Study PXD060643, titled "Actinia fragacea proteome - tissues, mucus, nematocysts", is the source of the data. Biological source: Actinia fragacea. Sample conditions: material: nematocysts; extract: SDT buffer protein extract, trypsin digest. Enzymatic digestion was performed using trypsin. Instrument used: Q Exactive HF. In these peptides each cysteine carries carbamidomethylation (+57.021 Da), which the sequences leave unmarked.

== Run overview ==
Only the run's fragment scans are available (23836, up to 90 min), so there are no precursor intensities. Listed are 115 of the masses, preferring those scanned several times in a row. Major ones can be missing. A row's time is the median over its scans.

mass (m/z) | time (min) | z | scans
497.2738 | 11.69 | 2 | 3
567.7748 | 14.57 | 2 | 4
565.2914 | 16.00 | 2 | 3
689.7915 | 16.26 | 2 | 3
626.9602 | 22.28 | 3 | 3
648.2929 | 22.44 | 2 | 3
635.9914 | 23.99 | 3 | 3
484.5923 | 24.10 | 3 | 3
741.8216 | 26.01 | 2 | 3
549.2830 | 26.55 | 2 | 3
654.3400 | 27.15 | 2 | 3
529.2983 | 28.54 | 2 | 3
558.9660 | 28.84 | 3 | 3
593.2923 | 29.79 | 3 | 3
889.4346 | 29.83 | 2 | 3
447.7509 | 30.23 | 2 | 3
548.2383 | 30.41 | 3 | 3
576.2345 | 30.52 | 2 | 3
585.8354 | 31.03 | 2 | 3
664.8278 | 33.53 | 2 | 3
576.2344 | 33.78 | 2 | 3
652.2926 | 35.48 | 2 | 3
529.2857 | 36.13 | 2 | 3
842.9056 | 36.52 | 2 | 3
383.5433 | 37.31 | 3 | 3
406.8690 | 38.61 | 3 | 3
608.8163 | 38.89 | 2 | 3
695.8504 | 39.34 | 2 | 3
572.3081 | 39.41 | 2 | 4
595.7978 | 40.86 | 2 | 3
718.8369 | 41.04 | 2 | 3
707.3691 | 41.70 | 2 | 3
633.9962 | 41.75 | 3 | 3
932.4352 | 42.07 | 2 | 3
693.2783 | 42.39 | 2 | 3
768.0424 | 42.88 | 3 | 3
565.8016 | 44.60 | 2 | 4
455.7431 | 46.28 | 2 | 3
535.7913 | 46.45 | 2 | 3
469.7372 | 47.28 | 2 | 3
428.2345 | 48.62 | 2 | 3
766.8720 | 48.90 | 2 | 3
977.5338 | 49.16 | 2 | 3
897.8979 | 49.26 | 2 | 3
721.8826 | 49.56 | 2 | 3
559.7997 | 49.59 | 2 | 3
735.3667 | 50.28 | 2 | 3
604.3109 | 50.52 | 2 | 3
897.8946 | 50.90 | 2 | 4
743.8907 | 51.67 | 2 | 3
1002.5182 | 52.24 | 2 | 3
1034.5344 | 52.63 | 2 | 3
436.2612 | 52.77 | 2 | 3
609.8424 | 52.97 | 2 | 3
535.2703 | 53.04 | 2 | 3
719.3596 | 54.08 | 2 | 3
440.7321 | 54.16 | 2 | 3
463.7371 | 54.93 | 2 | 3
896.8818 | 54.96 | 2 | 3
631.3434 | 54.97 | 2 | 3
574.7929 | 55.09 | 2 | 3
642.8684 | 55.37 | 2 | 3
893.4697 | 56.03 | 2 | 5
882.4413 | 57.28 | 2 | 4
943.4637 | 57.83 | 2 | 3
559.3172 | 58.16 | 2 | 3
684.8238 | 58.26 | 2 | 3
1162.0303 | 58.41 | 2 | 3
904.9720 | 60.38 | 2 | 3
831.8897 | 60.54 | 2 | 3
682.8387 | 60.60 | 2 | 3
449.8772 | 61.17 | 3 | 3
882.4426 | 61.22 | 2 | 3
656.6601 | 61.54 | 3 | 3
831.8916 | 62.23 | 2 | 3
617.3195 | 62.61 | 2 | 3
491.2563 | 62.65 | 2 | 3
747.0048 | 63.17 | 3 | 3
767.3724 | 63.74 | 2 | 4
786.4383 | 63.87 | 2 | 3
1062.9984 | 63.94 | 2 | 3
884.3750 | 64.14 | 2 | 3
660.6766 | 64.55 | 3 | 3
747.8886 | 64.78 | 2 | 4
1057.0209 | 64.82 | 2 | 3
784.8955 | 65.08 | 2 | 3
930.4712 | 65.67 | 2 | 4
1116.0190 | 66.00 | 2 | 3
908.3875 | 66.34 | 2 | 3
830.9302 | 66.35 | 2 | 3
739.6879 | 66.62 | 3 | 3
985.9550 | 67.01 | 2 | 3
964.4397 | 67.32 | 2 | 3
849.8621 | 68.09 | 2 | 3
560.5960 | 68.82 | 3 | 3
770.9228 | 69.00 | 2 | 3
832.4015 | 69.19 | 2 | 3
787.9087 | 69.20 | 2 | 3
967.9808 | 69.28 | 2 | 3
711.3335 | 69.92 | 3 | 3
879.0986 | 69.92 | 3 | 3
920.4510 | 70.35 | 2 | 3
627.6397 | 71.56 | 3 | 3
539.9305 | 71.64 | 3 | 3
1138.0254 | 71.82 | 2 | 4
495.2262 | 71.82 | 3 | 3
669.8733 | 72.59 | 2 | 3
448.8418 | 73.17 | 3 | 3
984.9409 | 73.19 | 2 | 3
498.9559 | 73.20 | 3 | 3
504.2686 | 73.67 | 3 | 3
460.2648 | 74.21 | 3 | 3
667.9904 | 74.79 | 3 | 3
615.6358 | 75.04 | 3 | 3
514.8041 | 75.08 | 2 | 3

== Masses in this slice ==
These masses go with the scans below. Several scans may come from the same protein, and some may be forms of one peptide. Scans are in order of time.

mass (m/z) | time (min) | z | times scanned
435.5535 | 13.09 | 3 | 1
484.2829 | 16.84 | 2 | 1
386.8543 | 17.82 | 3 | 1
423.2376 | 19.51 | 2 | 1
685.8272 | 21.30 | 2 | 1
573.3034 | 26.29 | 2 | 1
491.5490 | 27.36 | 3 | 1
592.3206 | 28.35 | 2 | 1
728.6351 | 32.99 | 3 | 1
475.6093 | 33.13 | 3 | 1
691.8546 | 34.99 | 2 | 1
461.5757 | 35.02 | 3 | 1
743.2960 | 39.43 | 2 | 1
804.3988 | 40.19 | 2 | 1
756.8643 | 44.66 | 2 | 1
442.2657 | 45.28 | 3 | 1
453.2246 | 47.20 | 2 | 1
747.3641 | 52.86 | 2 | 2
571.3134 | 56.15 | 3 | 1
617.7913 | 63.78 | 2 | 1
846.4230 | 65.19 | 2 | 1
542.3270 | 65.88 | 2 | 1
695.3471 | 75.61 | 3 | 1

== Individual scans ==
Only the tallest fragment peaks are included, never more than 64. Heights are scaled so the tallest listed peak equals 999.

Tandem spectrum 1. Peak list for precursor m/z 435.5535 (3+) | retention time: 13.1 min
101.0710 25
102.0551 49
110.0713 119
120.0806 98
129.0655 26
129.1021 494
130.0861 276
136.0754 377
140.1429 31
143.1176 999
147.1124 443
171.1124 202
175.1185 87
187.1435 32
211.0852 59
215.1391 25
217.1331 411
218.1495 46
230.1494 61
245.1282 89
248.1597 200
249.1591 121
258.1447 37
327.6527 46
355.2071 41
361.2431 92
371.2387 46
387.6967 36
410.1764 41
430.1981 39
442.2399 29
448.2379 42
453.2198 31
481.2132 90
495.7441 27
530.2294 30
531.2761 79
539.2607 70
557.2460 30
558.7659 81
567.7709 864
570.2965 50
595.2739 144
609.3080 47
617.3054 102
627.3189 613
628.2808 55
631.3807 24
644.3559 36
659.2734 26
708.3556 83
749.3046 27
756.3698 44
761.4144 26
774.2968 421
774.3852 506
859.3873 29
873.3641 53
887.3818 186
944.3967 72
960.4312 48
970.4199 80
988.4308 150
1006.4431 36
Leading candidate: AVGSNDREDLTK
How sure: 99%
Annotated peaks: a2 (143.1176); y10 2+ (567.7709); y1-H2O (129.1021); y1 (147.1124); y1-NH3 (130.0861); b2 (171.1124); y2 (248.1597); y11 2+ (617.3054); y3 (361.2431); y10-H2O 2+ (558.7659); b9 (944.3967); y9 2+ (539.2607); y2-H2O (230.1494); E immonium (102.0551); y8 2+ (495.7441); y6 (761.4144)

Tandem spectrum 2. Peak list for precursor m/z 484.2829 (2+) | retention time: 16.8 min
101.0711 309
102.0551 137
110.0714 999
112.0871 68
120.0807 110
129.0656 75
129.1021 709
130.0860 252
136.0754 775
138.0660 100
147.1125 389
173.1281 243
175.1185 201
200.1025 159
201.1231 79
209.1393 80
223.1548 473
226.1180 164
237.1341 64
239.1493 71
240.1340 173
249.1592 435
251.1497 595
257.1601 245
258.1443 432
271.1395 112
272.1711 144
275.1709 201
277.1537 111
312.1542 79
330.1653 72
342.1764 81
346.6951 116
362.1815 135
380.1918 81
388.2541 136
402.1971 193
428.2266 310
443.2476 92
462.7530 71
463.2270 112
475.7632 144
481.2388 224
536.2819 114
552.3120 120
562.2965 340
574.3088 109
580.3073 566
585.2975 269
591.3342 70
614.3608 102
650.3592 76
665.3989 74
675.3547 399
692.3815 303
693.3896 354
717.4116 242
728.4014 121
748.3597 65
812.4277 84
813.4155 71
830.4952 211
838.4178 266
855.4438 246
Leading candidate: HLETVIQK
How sure: 99%
Annotated peaks: H immonium (110.0714); y1-H2O (129.1021); b2 (251.1497); b5 (580.3073); a2 (223.1548); y2-NH3 (258.1443); y1 (147.1125); b6 (693.3896); b5-H2O (562.2965); Q immonium (101.0711); y1-NH3 (130.0860); y2-H2O (257.1601); int. TV-CO (173.1281); y6 (717.4116); b4 (481.2388); y7 (830.4952); y2 (275.1709); p-NH3 2+ (475.7632); E immonium (102.0551); y3 (388.2541); b3-H2O (362.1815); a5 (552.3120); b4-H2O (463.2270); int. LETV (443.2476); b3 (380.1918); int. TV (201.1231); int. ETV-H2O (312.1542); a6 (665.3989); int. ETV (330.1653)

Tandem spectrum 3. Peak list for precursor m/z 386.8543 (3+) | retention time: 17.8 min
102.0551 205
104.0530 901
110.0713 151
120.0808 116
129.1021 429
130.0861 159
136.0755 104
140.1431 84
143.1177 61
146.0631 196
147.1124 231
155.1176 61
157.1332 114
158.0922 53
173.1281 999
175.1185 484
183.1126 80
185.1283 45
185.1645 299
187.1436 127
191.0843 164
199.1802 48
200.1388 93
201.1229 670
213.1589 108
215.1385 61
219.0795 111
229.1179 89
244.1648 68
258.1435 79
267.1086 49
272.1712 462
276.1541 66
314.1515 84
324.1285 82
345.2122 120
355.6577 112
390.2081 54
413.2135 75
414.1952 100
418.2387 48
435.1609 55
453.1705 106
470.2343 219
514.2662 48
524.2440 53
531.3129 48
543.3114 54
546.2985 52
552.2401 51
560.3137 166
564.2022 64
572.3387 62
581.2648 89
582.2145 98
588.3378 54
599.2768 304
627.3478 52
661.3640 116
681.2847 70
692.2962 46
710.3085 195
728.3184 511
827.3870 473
Leading candidate: MSLVEEGHEK
How sure: 99%
Annotated peaks: M immonium (104.0530); y6 (728.3184); y7 (827.3870); y1-H2O (129.1021); y5 (599.2768); y1 (147.1124); y4 (470.2343); E immonium (102.0551); y6-H2O (710.3085); a2 (191.0843); y1-NH3 (130.0861); H immonium (110.0713); y6-H2O 2+ (355.6577); b2 (219.0795); int. EEGH (453.1705); y7 2+ (414.1952); y5-H2O (581.2648); b3-H2O (314.1515); int. EGH (324.1285); y2-H2O (258.1435); y3 (413.2135); y2 (276.1541)

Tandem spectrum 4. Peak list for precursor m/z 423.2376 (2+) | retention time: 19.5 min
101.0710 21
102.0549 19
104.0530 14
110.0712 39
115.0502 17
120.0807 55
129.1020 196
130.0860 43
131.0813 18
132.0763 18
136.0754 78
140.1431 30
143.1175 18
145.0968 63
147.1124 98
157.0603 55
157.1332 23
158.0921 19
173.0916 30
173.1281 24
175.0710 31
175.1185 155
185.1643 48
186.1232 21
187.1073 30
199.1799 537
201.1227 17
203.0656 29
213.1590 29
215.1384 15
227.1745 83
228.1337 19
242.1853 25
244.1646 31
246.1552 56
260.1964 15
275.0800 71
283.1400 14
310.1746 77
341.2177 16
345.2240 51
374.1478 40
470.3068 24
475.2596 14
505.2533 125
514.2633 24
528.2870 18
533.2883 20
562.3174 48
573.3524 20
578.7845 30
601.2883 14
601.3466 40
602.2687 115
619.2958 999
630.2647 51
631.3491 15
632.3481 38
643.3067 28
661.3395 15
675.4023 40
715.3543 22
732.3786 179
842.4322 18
Leading candidate: LINCVAR
How sure: 99%
Annotated peaks: y5 (619.2958); a2 (199.1799); y6 (732.3786); y1 (175.1185); y4 (505.2533); y5-NH3 (602.2687); b2 (227.1745); int. NC (275.0800); y2 (246.1552); y3 (345.2240); int. NCV (374.1478); y6-NH3 (715.3543); y1-NH3 (158.0921); int. IN (228.1337); b3 (341.2177)

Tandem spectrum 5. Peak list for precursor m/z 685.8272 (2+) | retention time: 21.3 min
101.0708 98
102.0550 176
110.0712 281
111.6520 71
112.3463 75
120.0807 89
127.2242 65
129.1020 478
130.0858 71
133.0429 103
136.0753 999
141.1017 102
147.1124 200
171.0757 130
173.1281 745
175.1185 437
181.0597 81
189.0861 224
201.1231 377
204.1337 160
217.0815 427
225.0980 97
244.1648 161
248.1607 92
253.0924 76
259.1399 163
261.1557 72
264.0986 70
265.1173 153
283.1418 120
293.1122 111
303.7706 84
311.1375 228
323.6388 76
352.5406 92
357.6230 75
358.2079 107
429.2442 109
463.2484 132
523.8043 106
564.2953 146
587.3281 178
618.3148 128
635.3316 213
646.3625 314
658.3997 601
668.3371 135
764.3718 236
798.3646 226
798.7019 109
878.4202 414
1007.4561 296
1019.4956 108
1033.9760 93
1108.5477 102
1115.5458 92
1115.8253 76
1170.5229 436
Leading candidate: SLYENEATNTTK
How sure: 99%
Annotated peaks: Y immonium (136.0753); a2 (173.1281); y1-H2O (129.1020); y10 (1170.5229); y8 (878.4202); b2 (201.1231); y9 (1007.4561); y7 (764.3718); y6 (635.3316); y1 (147.1124); E immonium (102.0550); y5 (564.2953); y4 (463.2484); y6-NH3 (618.3148); y2 (248.1607); y1-NH3 (130.0858)

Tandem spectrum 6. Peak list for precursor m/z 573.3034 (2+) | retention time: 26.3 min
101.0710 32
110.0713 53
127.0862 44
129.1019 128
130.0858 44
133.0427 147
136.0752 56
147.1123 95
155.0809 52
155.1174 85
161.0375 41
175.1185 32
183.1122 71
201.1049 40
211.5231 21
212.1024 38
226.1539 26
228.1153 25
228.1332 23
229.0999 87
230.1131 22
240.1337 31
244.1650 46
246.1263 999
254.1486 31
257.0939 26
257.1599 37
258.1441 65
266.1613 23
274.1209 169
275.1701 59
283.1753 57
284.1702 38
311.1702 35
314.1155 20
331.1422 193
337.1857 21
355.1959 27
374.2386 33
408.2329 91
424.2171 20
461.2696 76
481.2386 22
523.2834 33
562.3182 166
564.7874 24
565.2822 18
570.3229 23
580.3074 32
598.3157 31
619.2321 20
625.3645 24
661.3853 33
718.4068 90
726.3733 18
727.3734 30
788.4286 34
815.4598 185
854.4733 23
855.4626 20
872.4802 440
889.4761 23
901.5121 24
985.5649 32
Leading candidate: CLGPGVTSVQK
How sure: 99%
Annotated peaks: a2 (246.1263); y9 (872.4802); b3 (331.1422); y8 (815.4598); b2 (274.1209); y5 (562.3182); a1 (133.0427); y1-H2O (129.1019); y1 (147.1123); y8 2+ (408.2329); y7 (718.4068); y4 (461.2696); y2-NH3 (258.1441); y2 (275.1701); int. GP (155.0809); int. GP-CO (127.0862); y1-NH3 (130.0858); int. GPG (212.1024); y2-H2O (257.1599); int. GPGV (311.1702); y3 (374.2386); y6 (661.3853); Q immonium (101.0710); y10 (985.5649); int. PGV (254.1486); int. PGVT (355.1959); p-NH3 2+ (564.7874); int. VQ (228.1332); y9-H2O (854.4733)

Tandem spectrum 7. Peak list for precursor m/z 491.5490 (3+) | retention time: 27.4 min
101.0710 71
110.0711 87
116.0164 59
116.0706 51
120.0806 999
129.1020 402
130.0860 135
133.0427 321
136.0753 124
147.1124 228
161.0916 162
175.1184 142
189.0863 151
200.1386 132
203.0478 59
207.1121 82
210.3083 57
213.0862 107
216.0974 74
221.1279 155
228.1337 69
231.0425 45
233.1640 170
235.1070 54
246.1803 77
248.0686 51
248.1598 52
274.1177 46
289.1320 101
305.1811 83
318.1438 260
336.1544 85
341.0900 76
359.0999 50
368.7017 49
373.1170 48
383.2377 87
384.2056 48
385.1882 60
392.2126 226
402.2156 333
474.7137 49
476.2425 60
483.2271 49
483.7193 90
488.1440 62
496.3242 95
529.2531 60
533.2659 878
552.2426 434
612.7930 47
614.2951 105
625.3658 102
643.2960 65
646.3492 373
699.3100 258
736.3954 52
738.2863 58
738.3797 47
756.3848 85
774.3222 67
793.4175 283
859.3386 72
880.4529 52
Leading candidate: CKLPDCFCSGTK
How sure: 99%
Annotated peaks: F immonium (120.0806); y5 (552.2426); y1-H2O (129.1020); b3 (402.2156); a1 (133.0427); y6 (699.3100); y1 (147.1124); y4 (392.2126); y1-NH3 (130.0860); b5 (614.2951); b2 (289.1320); y3 (305.1811); y7 (859.3386); b6 (774.3222); b3-NH3 (385.1882); y2 (248.1598); y2-NH3 2+ (116.0706); b3-H2O (384.2056); int. PDC (373.1170)
Further peaks fit a co-eluting peptide: TSFIGTAER (2+), giving y1 (175.1184); b2 (189.0863); b3 (336.1544); y4 (476.2425); y5 (533.2659); y6 (646.3492); y7 (793.4175); y8 (880.4529)

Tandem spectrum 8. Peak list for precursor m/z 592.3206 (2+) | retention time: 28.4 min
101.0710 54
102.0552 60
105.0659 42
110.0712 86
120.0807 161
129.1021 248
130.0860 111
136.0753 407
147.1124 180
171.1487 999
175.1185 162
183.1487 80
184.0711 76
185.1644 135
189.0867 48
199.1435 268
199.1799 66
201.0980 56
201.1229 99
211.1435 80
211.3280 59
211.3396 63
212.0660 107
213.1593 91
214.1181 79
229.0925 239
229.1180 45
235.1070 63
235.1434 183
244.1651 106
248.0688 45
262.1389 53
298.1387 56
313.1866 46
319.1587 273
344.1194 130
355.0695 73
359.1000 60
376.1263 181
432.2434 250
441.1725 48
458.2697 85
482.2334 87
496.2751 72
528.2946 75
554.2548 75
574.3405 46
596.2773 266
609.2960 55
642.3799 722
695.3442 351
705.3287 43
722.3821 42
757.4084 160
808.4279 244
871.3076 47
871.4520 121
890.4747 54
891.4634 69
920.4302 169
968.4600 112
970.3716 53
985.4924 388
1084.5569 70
Leading candidate: VVNNDPIIGDK
How sure: 99%
Annotated peaks: a2 (171.1487); y6 (642.3799); y9 (985.4924); y3 (319.1587); b2 (199.1435); y4 (432.2434); y1-H2O (129.1021); y1 (147.1124); y7 (757.4084); int. NND (344.1194); y8 (871.4520); y9-NH3 (968.4600); y1-NH3 (130.0860); int. PI (211.1435); int. PI-CO (183.1487); int. VN (214.1181); int. PIIGD (496.2751); y10 (1084.5569); y2 (262.1389); int. NNDP (441.1725); b3 (313.1866)
Further peaks fit a co-eluting peptide: NNM[Oxidation]IVNYSGR (2+), giving y1 (175.1185); b2 (229.0925); b3 (376.1263); y4 (482.2334); y5 (596.2773); y6 (695.3442); y7 (808.4279)

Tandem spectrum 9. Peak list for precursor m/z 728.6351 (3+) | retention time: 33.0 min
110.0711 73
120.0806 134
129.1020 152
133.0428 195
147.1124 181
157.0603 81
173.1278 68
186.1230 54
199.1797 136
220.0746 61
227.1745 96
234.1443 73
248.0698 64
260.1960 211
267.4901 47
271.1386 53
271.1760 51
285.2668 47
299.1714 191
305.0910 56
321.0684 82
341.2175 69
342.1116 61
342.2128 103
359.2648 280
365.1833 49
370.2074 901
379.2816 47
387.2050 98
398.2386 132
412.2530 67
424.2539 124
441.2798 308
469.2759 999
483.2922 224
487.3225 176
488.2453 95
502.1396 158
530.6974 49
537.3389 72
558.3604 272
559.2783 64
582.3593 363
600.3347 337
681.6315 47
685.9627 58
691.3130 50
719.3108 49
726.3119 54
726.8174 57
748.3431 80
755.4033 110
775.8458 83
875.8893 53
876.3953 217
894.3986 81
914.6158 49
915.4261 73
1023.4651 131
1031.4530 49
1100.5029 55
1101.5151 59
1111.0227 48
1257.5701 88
Leading candidate: CSGEAEVDFASHSDAQAGMSK
How sure: 99%
Annotated peaks: y9-H2O (876.3953); a1 (133.0428); y1 (147.1124); y1-H2O (129.1020); F immonium (120.0806); y15 2+ (775.8458); y9 (894.3986); y2 (234.1443); H immonium (110.0711); b2 (248.0698); a2 (220.0746); y14 2+ isotope (726.8174); b3 (305.0910); y14 2+ (726.3119); y17 2+ (875.8893); y3 (365.1833); y10 (1031.4530)

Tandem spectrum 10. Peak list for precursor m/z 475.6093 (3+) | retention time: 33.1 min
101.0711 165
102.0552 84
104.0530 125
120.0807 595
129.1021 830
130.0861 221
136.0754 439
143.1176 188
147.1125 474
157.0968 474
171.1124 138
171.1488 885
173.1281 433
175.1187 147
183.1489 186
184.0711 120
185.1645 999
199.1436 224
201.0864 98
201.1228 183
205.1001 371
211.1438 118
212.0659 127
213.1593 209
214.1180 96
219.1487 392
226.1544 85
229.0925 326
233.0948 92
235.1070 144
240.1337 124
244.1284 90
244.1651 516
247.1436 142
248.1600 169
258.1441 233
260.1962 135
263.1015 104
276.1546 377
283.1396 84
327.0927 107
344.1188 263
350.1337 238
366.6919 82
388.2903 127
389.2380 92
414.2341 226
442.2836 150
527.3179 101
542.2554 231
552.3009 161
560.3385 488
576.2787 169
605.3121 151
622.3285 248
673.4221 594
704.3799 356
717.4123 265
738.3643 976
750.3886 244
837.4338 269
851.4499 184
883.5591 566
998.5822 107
Against scan 8, the neutral mass is about 241.18 Da heavier. The peaks in common include scan 8's b2 and y1. Moved by the same mass: that scan's y3 to 560.3385 (y5 here), y4 to 673.4221 (y6 here), y6 to 883.5591 (y8 here), y7 to 998.5822 (y9 here).
Leading candidate: VVNNDPIIGDKLK
How sure: 99%
Annotated peaks: a2 (171.1488); y1-H2O (129.1021); y6 (673.4221); y8 (883.5591); y5 (560.3385); y1 (147.1125); int. NND (344.1188); b5 (542.2554); int. IGDK (414.2341); b2 (199.1436); y1-NH3 (130.0861); y8 2+ (442.2836); y2 (260.1962); y3 (388.2903); y9 (998.5822)

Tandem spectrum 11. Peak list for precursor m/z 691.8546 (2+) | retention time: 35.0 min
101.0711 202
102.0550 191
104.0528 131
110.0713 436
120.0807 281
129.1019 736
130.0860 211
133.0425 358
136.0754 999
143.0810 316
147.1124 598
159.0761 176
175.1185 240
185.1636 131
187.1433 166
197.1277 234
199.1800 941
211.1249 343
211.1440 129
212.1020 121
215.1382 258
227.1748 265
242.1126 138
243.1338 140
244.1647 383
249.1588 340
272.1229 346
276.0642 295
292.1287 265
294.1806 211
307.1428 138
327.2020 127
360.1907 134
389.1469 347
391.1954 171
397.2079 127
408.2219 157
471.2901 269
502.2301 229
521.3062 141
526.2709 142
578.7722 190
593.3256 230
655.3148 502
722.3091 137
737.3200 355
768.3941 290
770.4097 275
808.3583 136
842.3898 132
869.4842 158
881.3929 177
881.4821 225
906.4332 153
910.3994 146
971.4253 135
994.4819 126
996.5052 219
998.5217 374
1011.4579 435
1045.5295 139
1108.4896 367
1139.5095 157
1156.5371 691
Leading candidate: IICDLIEQNHK
How sure: 90%
Annotated peaks: a2 (199.1800); y1-H2O (129.1019); y9 (1156.5371); y1 (147.1124); y5 (655.3148); H immonium (110.0713); C(cam) immonium (133.0425); int. ICD (389.1469); y6 (768.3941); b2 (227.1748); b4 (502.2301); y7 (881.4821); y8 (996.5052); y1-NH3 (130.0860); Q immonium (101.0711); E immonium (102.0550); y9 2+ (578.7722); y9-NH3 (1139.5095); y4 (526.2709)

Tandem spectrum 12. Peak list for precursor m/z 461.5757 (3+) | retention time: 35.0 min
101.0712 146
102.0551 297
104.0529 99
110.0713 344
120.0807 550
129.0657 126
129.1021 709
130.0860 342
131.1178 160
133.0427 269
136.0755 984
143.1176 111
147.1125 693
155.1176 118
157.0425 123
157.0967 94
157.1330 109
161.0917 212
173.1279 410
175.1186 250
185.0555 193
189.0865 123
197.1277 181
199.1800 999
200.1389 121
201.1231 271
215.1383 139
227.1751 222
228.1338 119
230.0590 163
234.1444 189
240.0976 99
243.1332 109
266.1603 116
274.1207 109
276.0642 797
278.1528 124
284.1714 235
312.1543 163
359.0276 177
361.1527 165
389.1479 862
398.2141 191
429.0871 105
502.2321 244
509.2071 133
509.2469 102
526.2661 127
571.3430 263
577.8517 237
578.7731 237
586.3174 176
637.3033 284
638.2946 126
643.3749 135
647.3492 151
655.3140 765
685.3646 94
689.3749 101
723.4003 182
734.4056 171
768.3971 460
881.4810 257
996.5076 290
Same neutral mass as scan 11, in a different charge state and at about the same time. The peaks in common include scan 11's b2, b4, y1, y5, y6, y7, y8 and y9 2+.
Leading candidate: IICDLIEQNHK
How sure: 99%
Annotated peaks: a2 (199.1800); int. ICD (389.1479); y5 (655.3140); y1-H2O (129.1021); y1 (147.1125); y6 (768.3971); H immonium (110.0713); y1-NH3 (130.0860); E immonium (102.0551); y8 (996.5076); y5-H2O (637.3033); C(cam) immonium (133.0427); y7 (881.4810); b4 (502.2321); y9 2+ (578.7731); y2 (284.1714); b2 (227.1751); y3 (398.2141); Q immonium (101.0712); int. EQNH (509.2071); y2-H2O (266.1603); y4-NH3 (509.2469)

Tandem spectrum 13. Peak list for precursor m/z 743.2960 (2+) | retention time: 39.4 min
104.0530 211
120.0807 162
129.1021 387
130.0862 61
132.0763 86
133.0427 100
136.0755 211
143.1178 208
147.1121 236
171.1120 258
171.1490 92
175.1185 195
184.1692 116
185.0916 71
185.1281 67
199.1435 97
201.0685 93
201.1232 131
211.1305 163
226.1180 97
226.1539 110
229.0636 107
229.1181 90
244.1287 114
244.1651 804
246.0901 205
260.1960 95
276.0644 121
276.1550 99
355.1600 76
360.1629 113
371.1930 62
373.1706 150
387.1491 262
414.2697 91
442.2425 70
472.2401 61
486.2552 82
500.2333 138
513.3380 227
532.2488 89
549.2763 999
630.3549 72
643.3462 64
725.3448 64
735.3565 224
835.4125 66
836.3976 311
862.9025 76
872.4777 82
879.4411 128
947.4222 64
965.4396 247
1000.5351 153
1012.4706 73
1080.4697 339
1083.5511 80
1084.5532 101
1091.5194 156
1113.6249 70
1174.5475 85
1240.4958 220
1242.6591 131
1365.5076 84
Leading candidate: MNCDETWPNYR
How sure: 99%
Annotated peaks: y4 (549.2763); y8 (1080.4697); y6 (836.3976); y7 (965.4396); y5 (735.3565); y9 (1240.4958); Y immonium (136.0755); M immonium (104.0530); b2 (246.0901); y1 (175.1185); b2-NH3 (229.0636); C(cam) immonium (133.0427); y4-NH3 (532.2488); y7-H2O (947.4222)
Further peaks fit a co-eluting peptide: DKEIQELQNQLK (2+), giving y1 (147.1121); b2 (244.1287); y2 (260.1960); b3 (373.1706); b4 (486.2552); y5 (630.3549); y7 (872.4777); y8 (1000.5351); y9 (1113.6249); y10 (1242.6591)

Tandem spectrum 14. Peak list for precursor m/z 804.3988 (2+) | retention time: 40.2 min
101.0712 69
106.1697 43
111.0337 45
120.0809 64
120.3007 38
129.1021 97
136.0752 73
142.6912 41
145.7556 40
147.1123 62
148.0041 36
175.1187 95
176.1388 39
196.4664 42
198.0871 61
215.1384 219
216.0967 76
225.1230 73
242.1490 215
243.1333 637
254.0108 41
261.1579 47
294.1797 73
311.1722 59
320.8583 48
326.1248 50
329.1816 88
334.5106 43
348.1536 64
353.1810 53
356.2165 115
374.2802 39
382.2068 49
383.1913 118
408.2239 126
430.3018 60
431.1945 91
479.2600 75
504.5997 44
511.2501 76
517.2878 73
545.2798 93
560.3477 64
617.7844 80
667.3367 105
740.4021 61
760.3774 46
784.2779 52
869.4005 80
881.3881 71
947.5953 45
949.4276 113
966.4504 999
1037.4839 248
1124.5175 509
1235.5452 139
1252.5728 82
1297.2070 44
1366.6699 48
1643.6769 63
Leading candidate: LEIQSAPSDSTANFK
How sure: 99%
Annotated peaks: y9 (966.4504); b2 (243.1333); y11 (1124.5175); y10 (1037.4839); a2 (215.1384); int. IQ (242.1490); y12-NH3 (1235.5452); y3 (408.2239); b3 (356.2165); y9-NH3 (949.4276); y6 (667.3367); y1-H2O (129.1021); int. IQS (329.1816); y12 (1252.5728); y8 (869.4005); y12-H2O 2+ (617.7844); int. QS (216.0967); y4 (479.2600); b2-H2O (225.1230); y2 (294.1797); Q immonium (101.0712); F immonium (120.0809); y1 (147.1123); int. QS-H2O (198.0871); int. IQS-H2O (311.1722)

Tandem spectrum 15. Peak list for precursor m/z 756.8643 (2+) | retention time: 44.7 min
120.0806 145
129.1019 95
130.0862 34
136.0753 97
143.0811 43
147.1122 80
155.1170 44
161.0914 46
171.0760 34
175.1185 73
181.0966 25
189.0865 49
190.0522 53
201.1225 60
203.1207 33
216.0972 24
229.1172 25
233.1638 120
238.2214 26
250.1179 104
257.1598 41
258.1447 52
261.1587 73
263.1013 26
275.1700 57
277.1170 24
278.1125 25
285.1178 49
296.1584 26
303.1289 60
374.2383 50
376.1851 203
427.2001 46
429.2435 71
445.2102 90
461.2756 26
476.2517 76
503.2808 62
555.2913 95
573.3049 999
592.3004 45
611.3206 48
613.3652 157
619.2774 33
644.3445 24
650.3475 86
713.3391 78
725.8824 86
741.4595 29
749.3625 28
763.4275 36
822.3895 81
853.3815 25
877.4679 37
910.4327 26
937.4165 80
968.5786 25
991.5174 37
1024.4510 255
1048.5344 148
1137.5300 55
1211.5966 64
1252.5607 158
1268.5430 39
Leading candidate: IFDISDTETQTSR
How sure: 99%
Annotated peaks: y9 (1024.4510); b3 (376.1851); y11 (1252.5607); F immonium (120.0806); a2 (233.1638); y7 (822.3895); y8 (937.4165); y1 (175.1185); b2 (261.1587); y10 (1137.5300); y5 (592.3004)

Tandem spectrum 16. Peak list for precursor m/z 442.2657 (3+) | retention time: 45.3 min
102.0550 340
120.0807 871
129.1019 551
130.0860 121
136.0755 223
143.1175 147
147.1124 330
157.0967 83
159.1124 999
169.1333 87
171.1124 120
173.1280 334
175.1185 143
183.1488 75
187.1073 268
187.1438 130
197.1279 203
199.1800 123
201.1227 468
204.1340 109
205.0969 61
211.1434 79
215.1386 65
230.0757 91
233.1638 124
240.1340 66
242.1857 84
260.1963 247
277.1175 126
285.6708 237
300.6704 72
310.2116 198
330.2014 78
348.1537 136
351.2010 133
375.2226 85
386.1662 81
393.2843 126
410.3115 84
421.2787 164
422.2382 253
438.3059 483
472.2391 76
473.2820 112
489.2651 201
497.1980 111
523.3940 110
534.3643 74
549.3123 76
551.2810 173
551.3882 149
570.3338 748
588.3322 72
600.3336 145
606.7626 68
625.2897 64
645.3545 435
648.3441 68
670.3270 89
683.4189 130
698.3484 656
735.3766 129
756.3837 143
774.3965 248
Leading candidate: KLPVIEGVNDLK
How sure: 99%
Annotated peaks: y1-H2O (129.1019); b4 (438.3059); y6 (645.3545); E immonium (102.0550); y1 (147.1124); y7 (774.3965); y2 (260.1963); y4 (489.2651); int. LPV (310.2116); b4-NH3 (421.2787); b5 (551.3882); y7-H2O (756.3837); y1-NH3 (130.0860); a5 (523.3940); y3 (375.2226); a4 (410.3115); b2 (242.1857); int. GVND (386.1662); b4-NH3 2+ (211.1434); y4-NH3 (472.2391); b5-NH3 (534.3643); y5 (588.3322)

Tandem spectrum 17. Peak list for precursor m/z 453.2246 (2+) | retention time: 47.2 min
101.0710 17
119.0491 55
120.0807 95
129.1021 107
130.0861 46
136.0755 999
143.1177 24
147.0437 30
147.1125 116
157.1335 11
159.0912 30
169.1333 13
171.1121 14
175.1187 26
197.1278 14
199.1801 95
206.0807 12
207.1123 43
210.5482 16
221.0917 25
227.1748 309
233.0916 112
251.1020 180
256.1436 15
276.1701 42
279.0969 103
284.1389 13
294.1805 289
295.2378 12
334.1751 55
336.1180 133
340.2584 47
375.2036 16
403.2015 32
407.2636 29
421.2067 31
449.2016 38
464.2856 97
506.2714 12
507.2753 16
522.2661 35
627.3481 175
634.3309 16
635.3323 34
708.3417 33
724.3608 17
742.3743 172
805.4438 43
Leading candidate: YDYGIFK
How sure: 99%
Annotated peaks: Y immonium (136.0755); y2 (294.1805); a2 (251.1020); y5 (627.3481); y6 (742.3743); int. DYG (336.1180); y1 (147.1125); y1-H2O (129.1021); b2 (279.0969); y4 (464.2856); F immonium (120.0807); int. YGI (334.1751); y1-NH3 (130.0861); y2-H2O (276.1701); int. DYGI (449.2016); y3 (407.2636); int. YG (221.0917); int. GI-CO (143.1177); y6-H2O (724.3608); int. GI (171.1121)

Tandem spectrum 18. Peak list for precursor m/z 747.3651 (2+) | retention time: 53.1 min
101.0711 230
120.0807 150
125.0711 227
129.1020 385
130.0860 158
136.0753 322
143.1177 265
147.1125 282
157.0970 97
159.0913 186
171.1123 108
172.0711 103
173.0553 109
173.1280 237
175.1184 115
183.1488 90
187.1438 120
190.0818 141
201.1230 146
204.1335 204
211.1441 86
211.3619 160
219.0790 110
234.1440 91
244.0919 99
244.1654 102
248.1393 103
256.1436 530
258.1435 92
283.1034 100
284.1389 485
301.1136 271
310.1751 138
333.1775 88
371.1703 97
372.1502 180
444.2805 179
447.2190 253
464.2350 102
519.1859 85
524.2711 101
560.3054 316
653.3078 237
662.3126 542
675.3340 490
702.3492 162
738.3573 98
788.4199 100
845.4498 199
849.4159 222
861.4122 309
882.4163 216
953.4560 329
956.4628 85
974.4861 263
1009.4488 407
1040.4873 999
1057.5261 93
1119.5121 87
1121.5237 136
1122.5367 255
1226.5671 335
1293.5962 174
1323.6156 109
Leading candidate: GLPWSATQEDVYK
How sure: 99%
Annotated peaks: y9 (1040.4873); y11 2+ (662.3126); y1-H2O (129.1020); y10 (1226.5671); y8 (953.4560); Y immonium (136.0753); y1 (147.1125); a2 (143.1177); y5 (653.3078); Q immonium (101.0711); y7 (882.4163); W immonium (159.0913); y1-NH3 (130.0860); y2 (310.1751); y11 (1323.6156); b2 (171.1123); y4 (524.2711); p-H2O 2+ (738.3573); int. PWS (371.1703)

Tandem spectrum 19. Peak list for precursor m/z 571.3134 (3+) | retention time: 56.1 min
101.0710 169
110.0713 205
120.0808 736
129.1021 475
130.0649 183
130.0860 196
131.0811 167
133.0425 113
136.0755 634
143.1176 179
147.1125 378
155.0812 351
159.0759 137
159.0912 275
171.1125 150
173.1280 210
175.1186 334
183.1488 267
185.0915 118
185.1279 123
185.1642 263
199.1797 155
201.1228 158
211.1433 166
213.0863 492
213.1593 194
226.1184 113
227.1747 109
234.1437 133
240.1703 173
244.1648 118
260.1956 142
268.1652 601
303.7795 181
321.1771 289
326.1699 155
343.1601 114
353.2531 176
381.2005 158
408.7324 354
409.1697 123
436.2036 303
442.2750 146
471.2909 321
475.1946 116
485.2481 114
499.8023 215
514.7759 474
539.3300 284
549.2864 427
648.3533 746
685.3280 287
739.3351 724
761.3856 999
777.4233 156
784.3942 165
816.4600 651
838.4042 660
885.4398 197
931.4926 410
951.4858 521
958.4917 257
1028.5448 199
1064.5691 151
Leading candidate: SAPRPDDVLIVIDSSK
How sure: 99%
Annotated peaks: y6 (648.3533); b7 (739.3351); b8 (838.4042); b9 (951.4858); y1-H2O (129.1021); y5 (549.2864); y1 (147.1125); y4 (436.2036); y3 (321.1771); y1-NH3 (130.0860); a2 (131.0811); y14 2+ (777.4233); b10 (1064.5691); b2 (159.0759); y2 (234.1437)

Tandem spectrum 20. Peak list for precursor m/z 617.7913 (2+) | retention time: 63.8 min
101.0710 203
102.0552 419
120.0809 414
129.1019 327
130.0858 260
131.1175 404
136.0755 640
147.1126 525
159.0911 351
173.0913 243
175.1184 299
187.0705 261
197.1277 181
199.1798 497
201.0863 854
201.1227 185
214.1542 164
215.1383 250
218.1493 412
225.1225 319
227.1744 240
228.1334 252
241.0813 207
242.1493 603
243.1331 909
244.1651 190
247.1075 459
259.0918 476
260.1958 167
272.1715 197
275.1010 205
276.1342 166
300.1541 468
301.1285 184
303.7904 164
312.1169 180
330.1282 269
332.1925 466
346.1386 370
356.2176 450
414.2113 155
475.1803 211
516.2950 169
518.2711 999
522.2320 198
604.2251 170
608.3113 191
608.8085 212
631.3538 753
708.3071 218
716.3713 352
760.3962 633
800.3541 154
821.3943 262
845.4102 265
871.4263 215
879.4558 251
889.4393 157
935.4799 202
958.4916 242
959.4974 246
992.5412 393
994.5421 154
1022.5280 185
Leading candidate: [Gln->pyro-Glu]-QYAEEIWNAK
How sure: 99%
Annotated peaks: y4 (518.2711); y5 (631.3538); Y immonium (136.0755); y6 (760.3962); y1 (147.1126); y3 (332.1925); a2 (247.1075); E immonium (102.0552); y2 (218.1493); b3 (346.1386); W immonium (159.0911); y1-H2O (129.1019); int. AEE (330.1282); y1-NH3 (130.0858); y7-H2O (871.4263); b4 (475.1803); b2 (275.1010); Q immonium (101.0710); y2-NH3 (201.1227); int. AEE-H2O (312.1169); b5 (604.2251); y7 (889.4393); int. IWN (414.2113)

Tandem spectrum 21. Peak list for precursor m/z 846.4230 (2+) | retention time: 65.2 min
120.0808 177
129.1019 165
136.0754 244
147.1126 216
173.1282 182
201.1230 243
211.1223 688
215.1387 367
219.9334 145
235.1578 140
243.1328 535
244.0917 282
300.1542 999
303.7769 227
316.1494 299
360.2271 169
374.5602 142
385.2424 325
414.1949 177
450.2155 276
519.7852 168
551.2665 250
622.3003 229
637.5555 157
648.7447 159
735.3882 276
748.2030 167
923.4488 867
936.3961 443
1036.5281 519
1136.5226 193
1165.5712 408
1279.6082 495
Leading candidate: IEGINELGMLATSTDK
How sure: 90%
Annotated peaks: b3 (300.1542); y9 (923.4488); b2 (243.1328); y10 (1036.5281); y12 (1279.6082); y11 (1165.5712); a2 (215.1387); int. NE (244.0917); y4 (450.2155); y7 (735.3882); y5 (551.2665); y6 (622.3003); y1 (147.1126); int. EGIN (414.1949); y1-H2O (129.1019)

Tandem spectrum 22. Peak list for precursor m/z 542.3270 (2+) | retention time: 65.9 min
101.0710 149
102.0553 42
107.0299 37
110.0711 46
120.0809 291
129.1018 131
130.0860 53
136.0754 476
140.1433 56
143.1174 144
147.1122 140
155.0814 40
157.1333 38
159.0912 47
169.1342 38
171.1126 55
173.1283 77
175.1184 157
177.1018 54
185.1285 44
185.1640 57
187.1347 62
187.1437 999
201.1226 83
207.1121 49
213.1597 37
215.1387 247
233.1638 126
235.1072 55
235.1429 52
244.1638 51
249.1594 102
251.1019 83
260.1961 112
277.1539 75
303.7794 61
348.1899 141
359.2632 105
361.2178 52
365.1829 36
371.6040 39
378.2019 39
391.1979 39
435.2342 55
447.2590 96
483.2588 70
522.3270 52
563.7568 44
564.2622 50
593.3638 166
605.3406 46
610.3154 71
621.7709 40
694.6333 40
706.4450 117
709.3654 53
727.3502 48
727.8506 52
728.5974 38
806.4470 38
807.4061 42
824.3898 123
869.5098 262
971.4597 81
Leading candidate: TLYLAYVLK
How sure: 99%
Annotated peaks: a2 (187.1437); Y immonium (136.0754); y7 (869.5098); b2 (215.1387); y5 (593.3638); int. YLA (348.1899); y1 (147.1122); y1-H2O (129.1018); y6 (706.4450); y2 (260.1961); y3 (359.2632); int. LY-CO (249.1594); int. LAYV (447.2590); int. LY (277.1539); int. VL-CO (185.1640); int. AY (235.1072); y1-NH3 (130.0860); y4 (522.3270); int. AY-CO (207.1121); int. LA (185.1285); b3 (378.2019); b7-H2O (806.4470); int. LA-CO (157.1333); int. VL (213.1597)

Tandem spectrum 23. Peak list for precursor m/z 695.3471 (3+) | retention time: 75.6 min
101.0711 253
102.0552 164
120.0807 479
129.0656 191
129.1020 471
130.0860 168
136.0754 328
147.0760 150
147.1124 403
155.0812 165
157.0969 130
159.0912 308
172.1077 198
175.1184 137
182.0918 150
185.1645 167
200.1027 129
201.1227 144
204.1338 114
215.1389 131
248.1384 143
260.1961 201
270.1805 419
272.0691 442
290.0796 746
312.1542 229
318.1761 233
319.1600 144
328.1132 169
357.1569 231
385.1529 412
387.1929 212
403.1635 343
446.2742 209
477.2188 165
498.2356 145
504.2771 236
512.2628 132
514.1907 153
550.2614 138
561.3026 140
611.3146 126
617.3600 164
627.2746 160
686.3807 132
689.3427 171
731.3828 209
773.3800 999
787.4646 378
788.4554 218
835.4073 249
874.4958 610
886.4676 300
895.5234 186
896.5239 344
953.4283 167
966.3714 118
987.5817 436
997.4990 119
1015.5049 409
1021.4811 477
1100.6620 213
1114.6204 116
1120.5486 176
Leading candidate: QAIDDKGNQVELPDDWLK
How sure: 90%
Annotated peaks: y6 (773.3800); y1-H2O (129.1020); y8 (1015.5049); y1 (147.1124); W immonium (159.0912); y7 (886.4676); a1 (101.0711); y6 2+ (387.1929); y3 (446.2742); y2 (260.1961); a2 (172.1077); p-H2O 3+ (689.3427); int. PDD (328.1132); y1-NH3 (130.0860); b9-NH3 (953.4283); b9-NH3 2+ (477.2188); E immonium (102.0552); int. PDDWL (627.2746); int. PDDW (514.1907); b2-H2O (182.0918); y4 (561.3026); b2 (200.1027); y8-H2O (997.4990)
Further peaks fit a co-eluting peptide: ECILSGLLSVNGK (2+), giving y2 (204.1338); b2 (290.0796); y3 (318.1761); b3 (403.1635); y5 (504.2771); y6 (617.3600); y8 (787.4646); y9 (874.4958); y10 (987.5817); y11 (1100.6620)

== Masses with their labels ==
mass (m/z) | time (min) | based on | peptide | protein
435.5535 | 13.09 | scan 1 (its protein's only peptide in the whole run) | AVGSNDREDLTK | Protein-glutamine gamma-glutamyltransferase K-like (A0A6P8JCY6) (rests on one peptide)
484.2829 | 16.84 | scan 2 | HLETVIQK | Alpha-1,4 glucan phosphorylase (A0A6P8HU41)
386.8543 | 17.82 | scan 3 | MSLVEEGHEK | Alpha-1,4 glucan phosphorylase (A0A6P8HU41)
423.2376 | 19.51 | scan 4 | LINCVAR | Alpha-1,4 glucan phosphorylase (A0A6P8HU41)
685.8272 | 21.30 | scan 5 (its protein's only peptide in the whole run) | SLYENEATNTTK | Kinesin-like protein KIF16B (A0A6P8J3R7) (rests on one peptide)
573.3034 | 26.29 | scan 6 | CLGPGVTSVQK | Uncharacterized protein LOC116301573 (A0A6P8IJ49)
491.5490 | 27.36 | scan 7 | CKLPDCFCSGTK | Uncharacterized protein LOC116302668 (A0A6P8IM20)
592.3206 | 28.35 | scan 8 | VVNNDPIIGDK | Alpha-1,4 glucan phosphorylase (A0A6P8HU41)
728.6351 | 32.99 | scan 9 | CSGEAEVDFASHSDAQAGMSK | Heterogeneous nuclear ribonucleoprotein F-like isoform X1 (A0A6P8IT77)
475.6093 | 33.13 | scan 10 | VVNNDPIIGDKLK | Alpha-1,4 glucan phosphorylase (A0A6P8HU41)
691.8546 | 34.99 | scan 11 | IICDLIEQNHK | Unconventional myosin-Id-like (A0A6P8J2Y0)
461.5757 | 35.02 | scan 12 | IICDLIEQNHK | Unconventional myosin-Id-like (A0A6P8J2Y0)
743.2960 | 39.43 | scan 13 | MNCDETWPNYR | Unconventional myosin-Id-like (A0A6P8J2Y0)
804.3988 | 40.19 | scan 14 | LEIQSAPSDSTANFK | Unconventional myosin-Id-like (A0A6P8J2Y0)
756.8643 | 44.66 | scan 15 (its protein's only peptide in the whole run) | IFDISDTETQTSR | Tyrosine-protein phosphatase non-receptor type 9-like (A0A6P8HFK8) (rests on one peptide)
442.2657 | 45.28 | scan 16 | KLPVIEGVNDLK | Alpha-1,4 glucan phosphorylase (A0A6P8HU41)
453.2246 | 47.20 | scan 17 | YDYGIFK | Alpha-1,4 glucan phosphorylase (A0A6P8HU41)
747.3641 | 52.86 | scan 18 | GLPWSATQEDVYK | Heterogeneous nuclear ribonucleoprotein F-like isoform X1 (A0A6P8IT77)
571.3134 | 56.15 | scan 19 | SAPRPDDVLIVIDSSK | Collagen alpha-1(XII) chain-like (A0A6P8HVG4)
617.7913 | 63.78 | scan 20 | [Gln->pyro-Glu]-QYAEEIWNAK | Alpha-1,4 glucan phosphorylase (A0A6P8HU41)
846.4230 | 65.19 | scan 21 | IEGINELGMLATSTDK | Collagen alpha-1(XII) chain-like (A0A6P8HVG4)
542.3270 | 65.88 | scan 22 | TLYLAYVLK | Collagen alpha-1(XII) chain-like (A0A6P8HVG4)
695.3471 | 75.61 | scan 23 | QAIDDKGNQVELPDDWLK | Alpha-1,4 glucan phosphorylase (A0A6P8HU41)

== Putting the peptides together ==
- Scans 2, 3, 4, 8, 10, 16, 17, 20 and 23: 9 peptides of Alpha-1,4 glucan phosphorylase (LOC116296092, A0A6P8HU41, Actinia tenebrosa). These scans cover residues 19-30, 163-187, 414-421, 432-441, 626-645 and 823-832 of its 845 residues.
- Scans 9 and 18: 2 peptides of Heterogeneous nuclear ribonucleoprotein F-like isoform X1 (LOC116303941, A0A6P8IT77, Actinia tenebrosa). These scans cover residues 49-61 and 361-381 of its 623 residues.
- Scans 11, 12, 13 and 14: 3 peptides of Unconventional myosin-Id-like (LOC116307808, A0A6P8J2Y0, Actinia tenebrosa). These scans cover residues 440-450, 641-651 and 970-984 of its 1005 residues.
- Scans 19, 21 and 22: 3 peptides of Collagen alpha-1(XII) chain-like (LOC116295597, A0A6P8HVG4, Actinia tenebrosa). These scans cover residues 62-77, 182-190 and 205-220 of its 250 residues.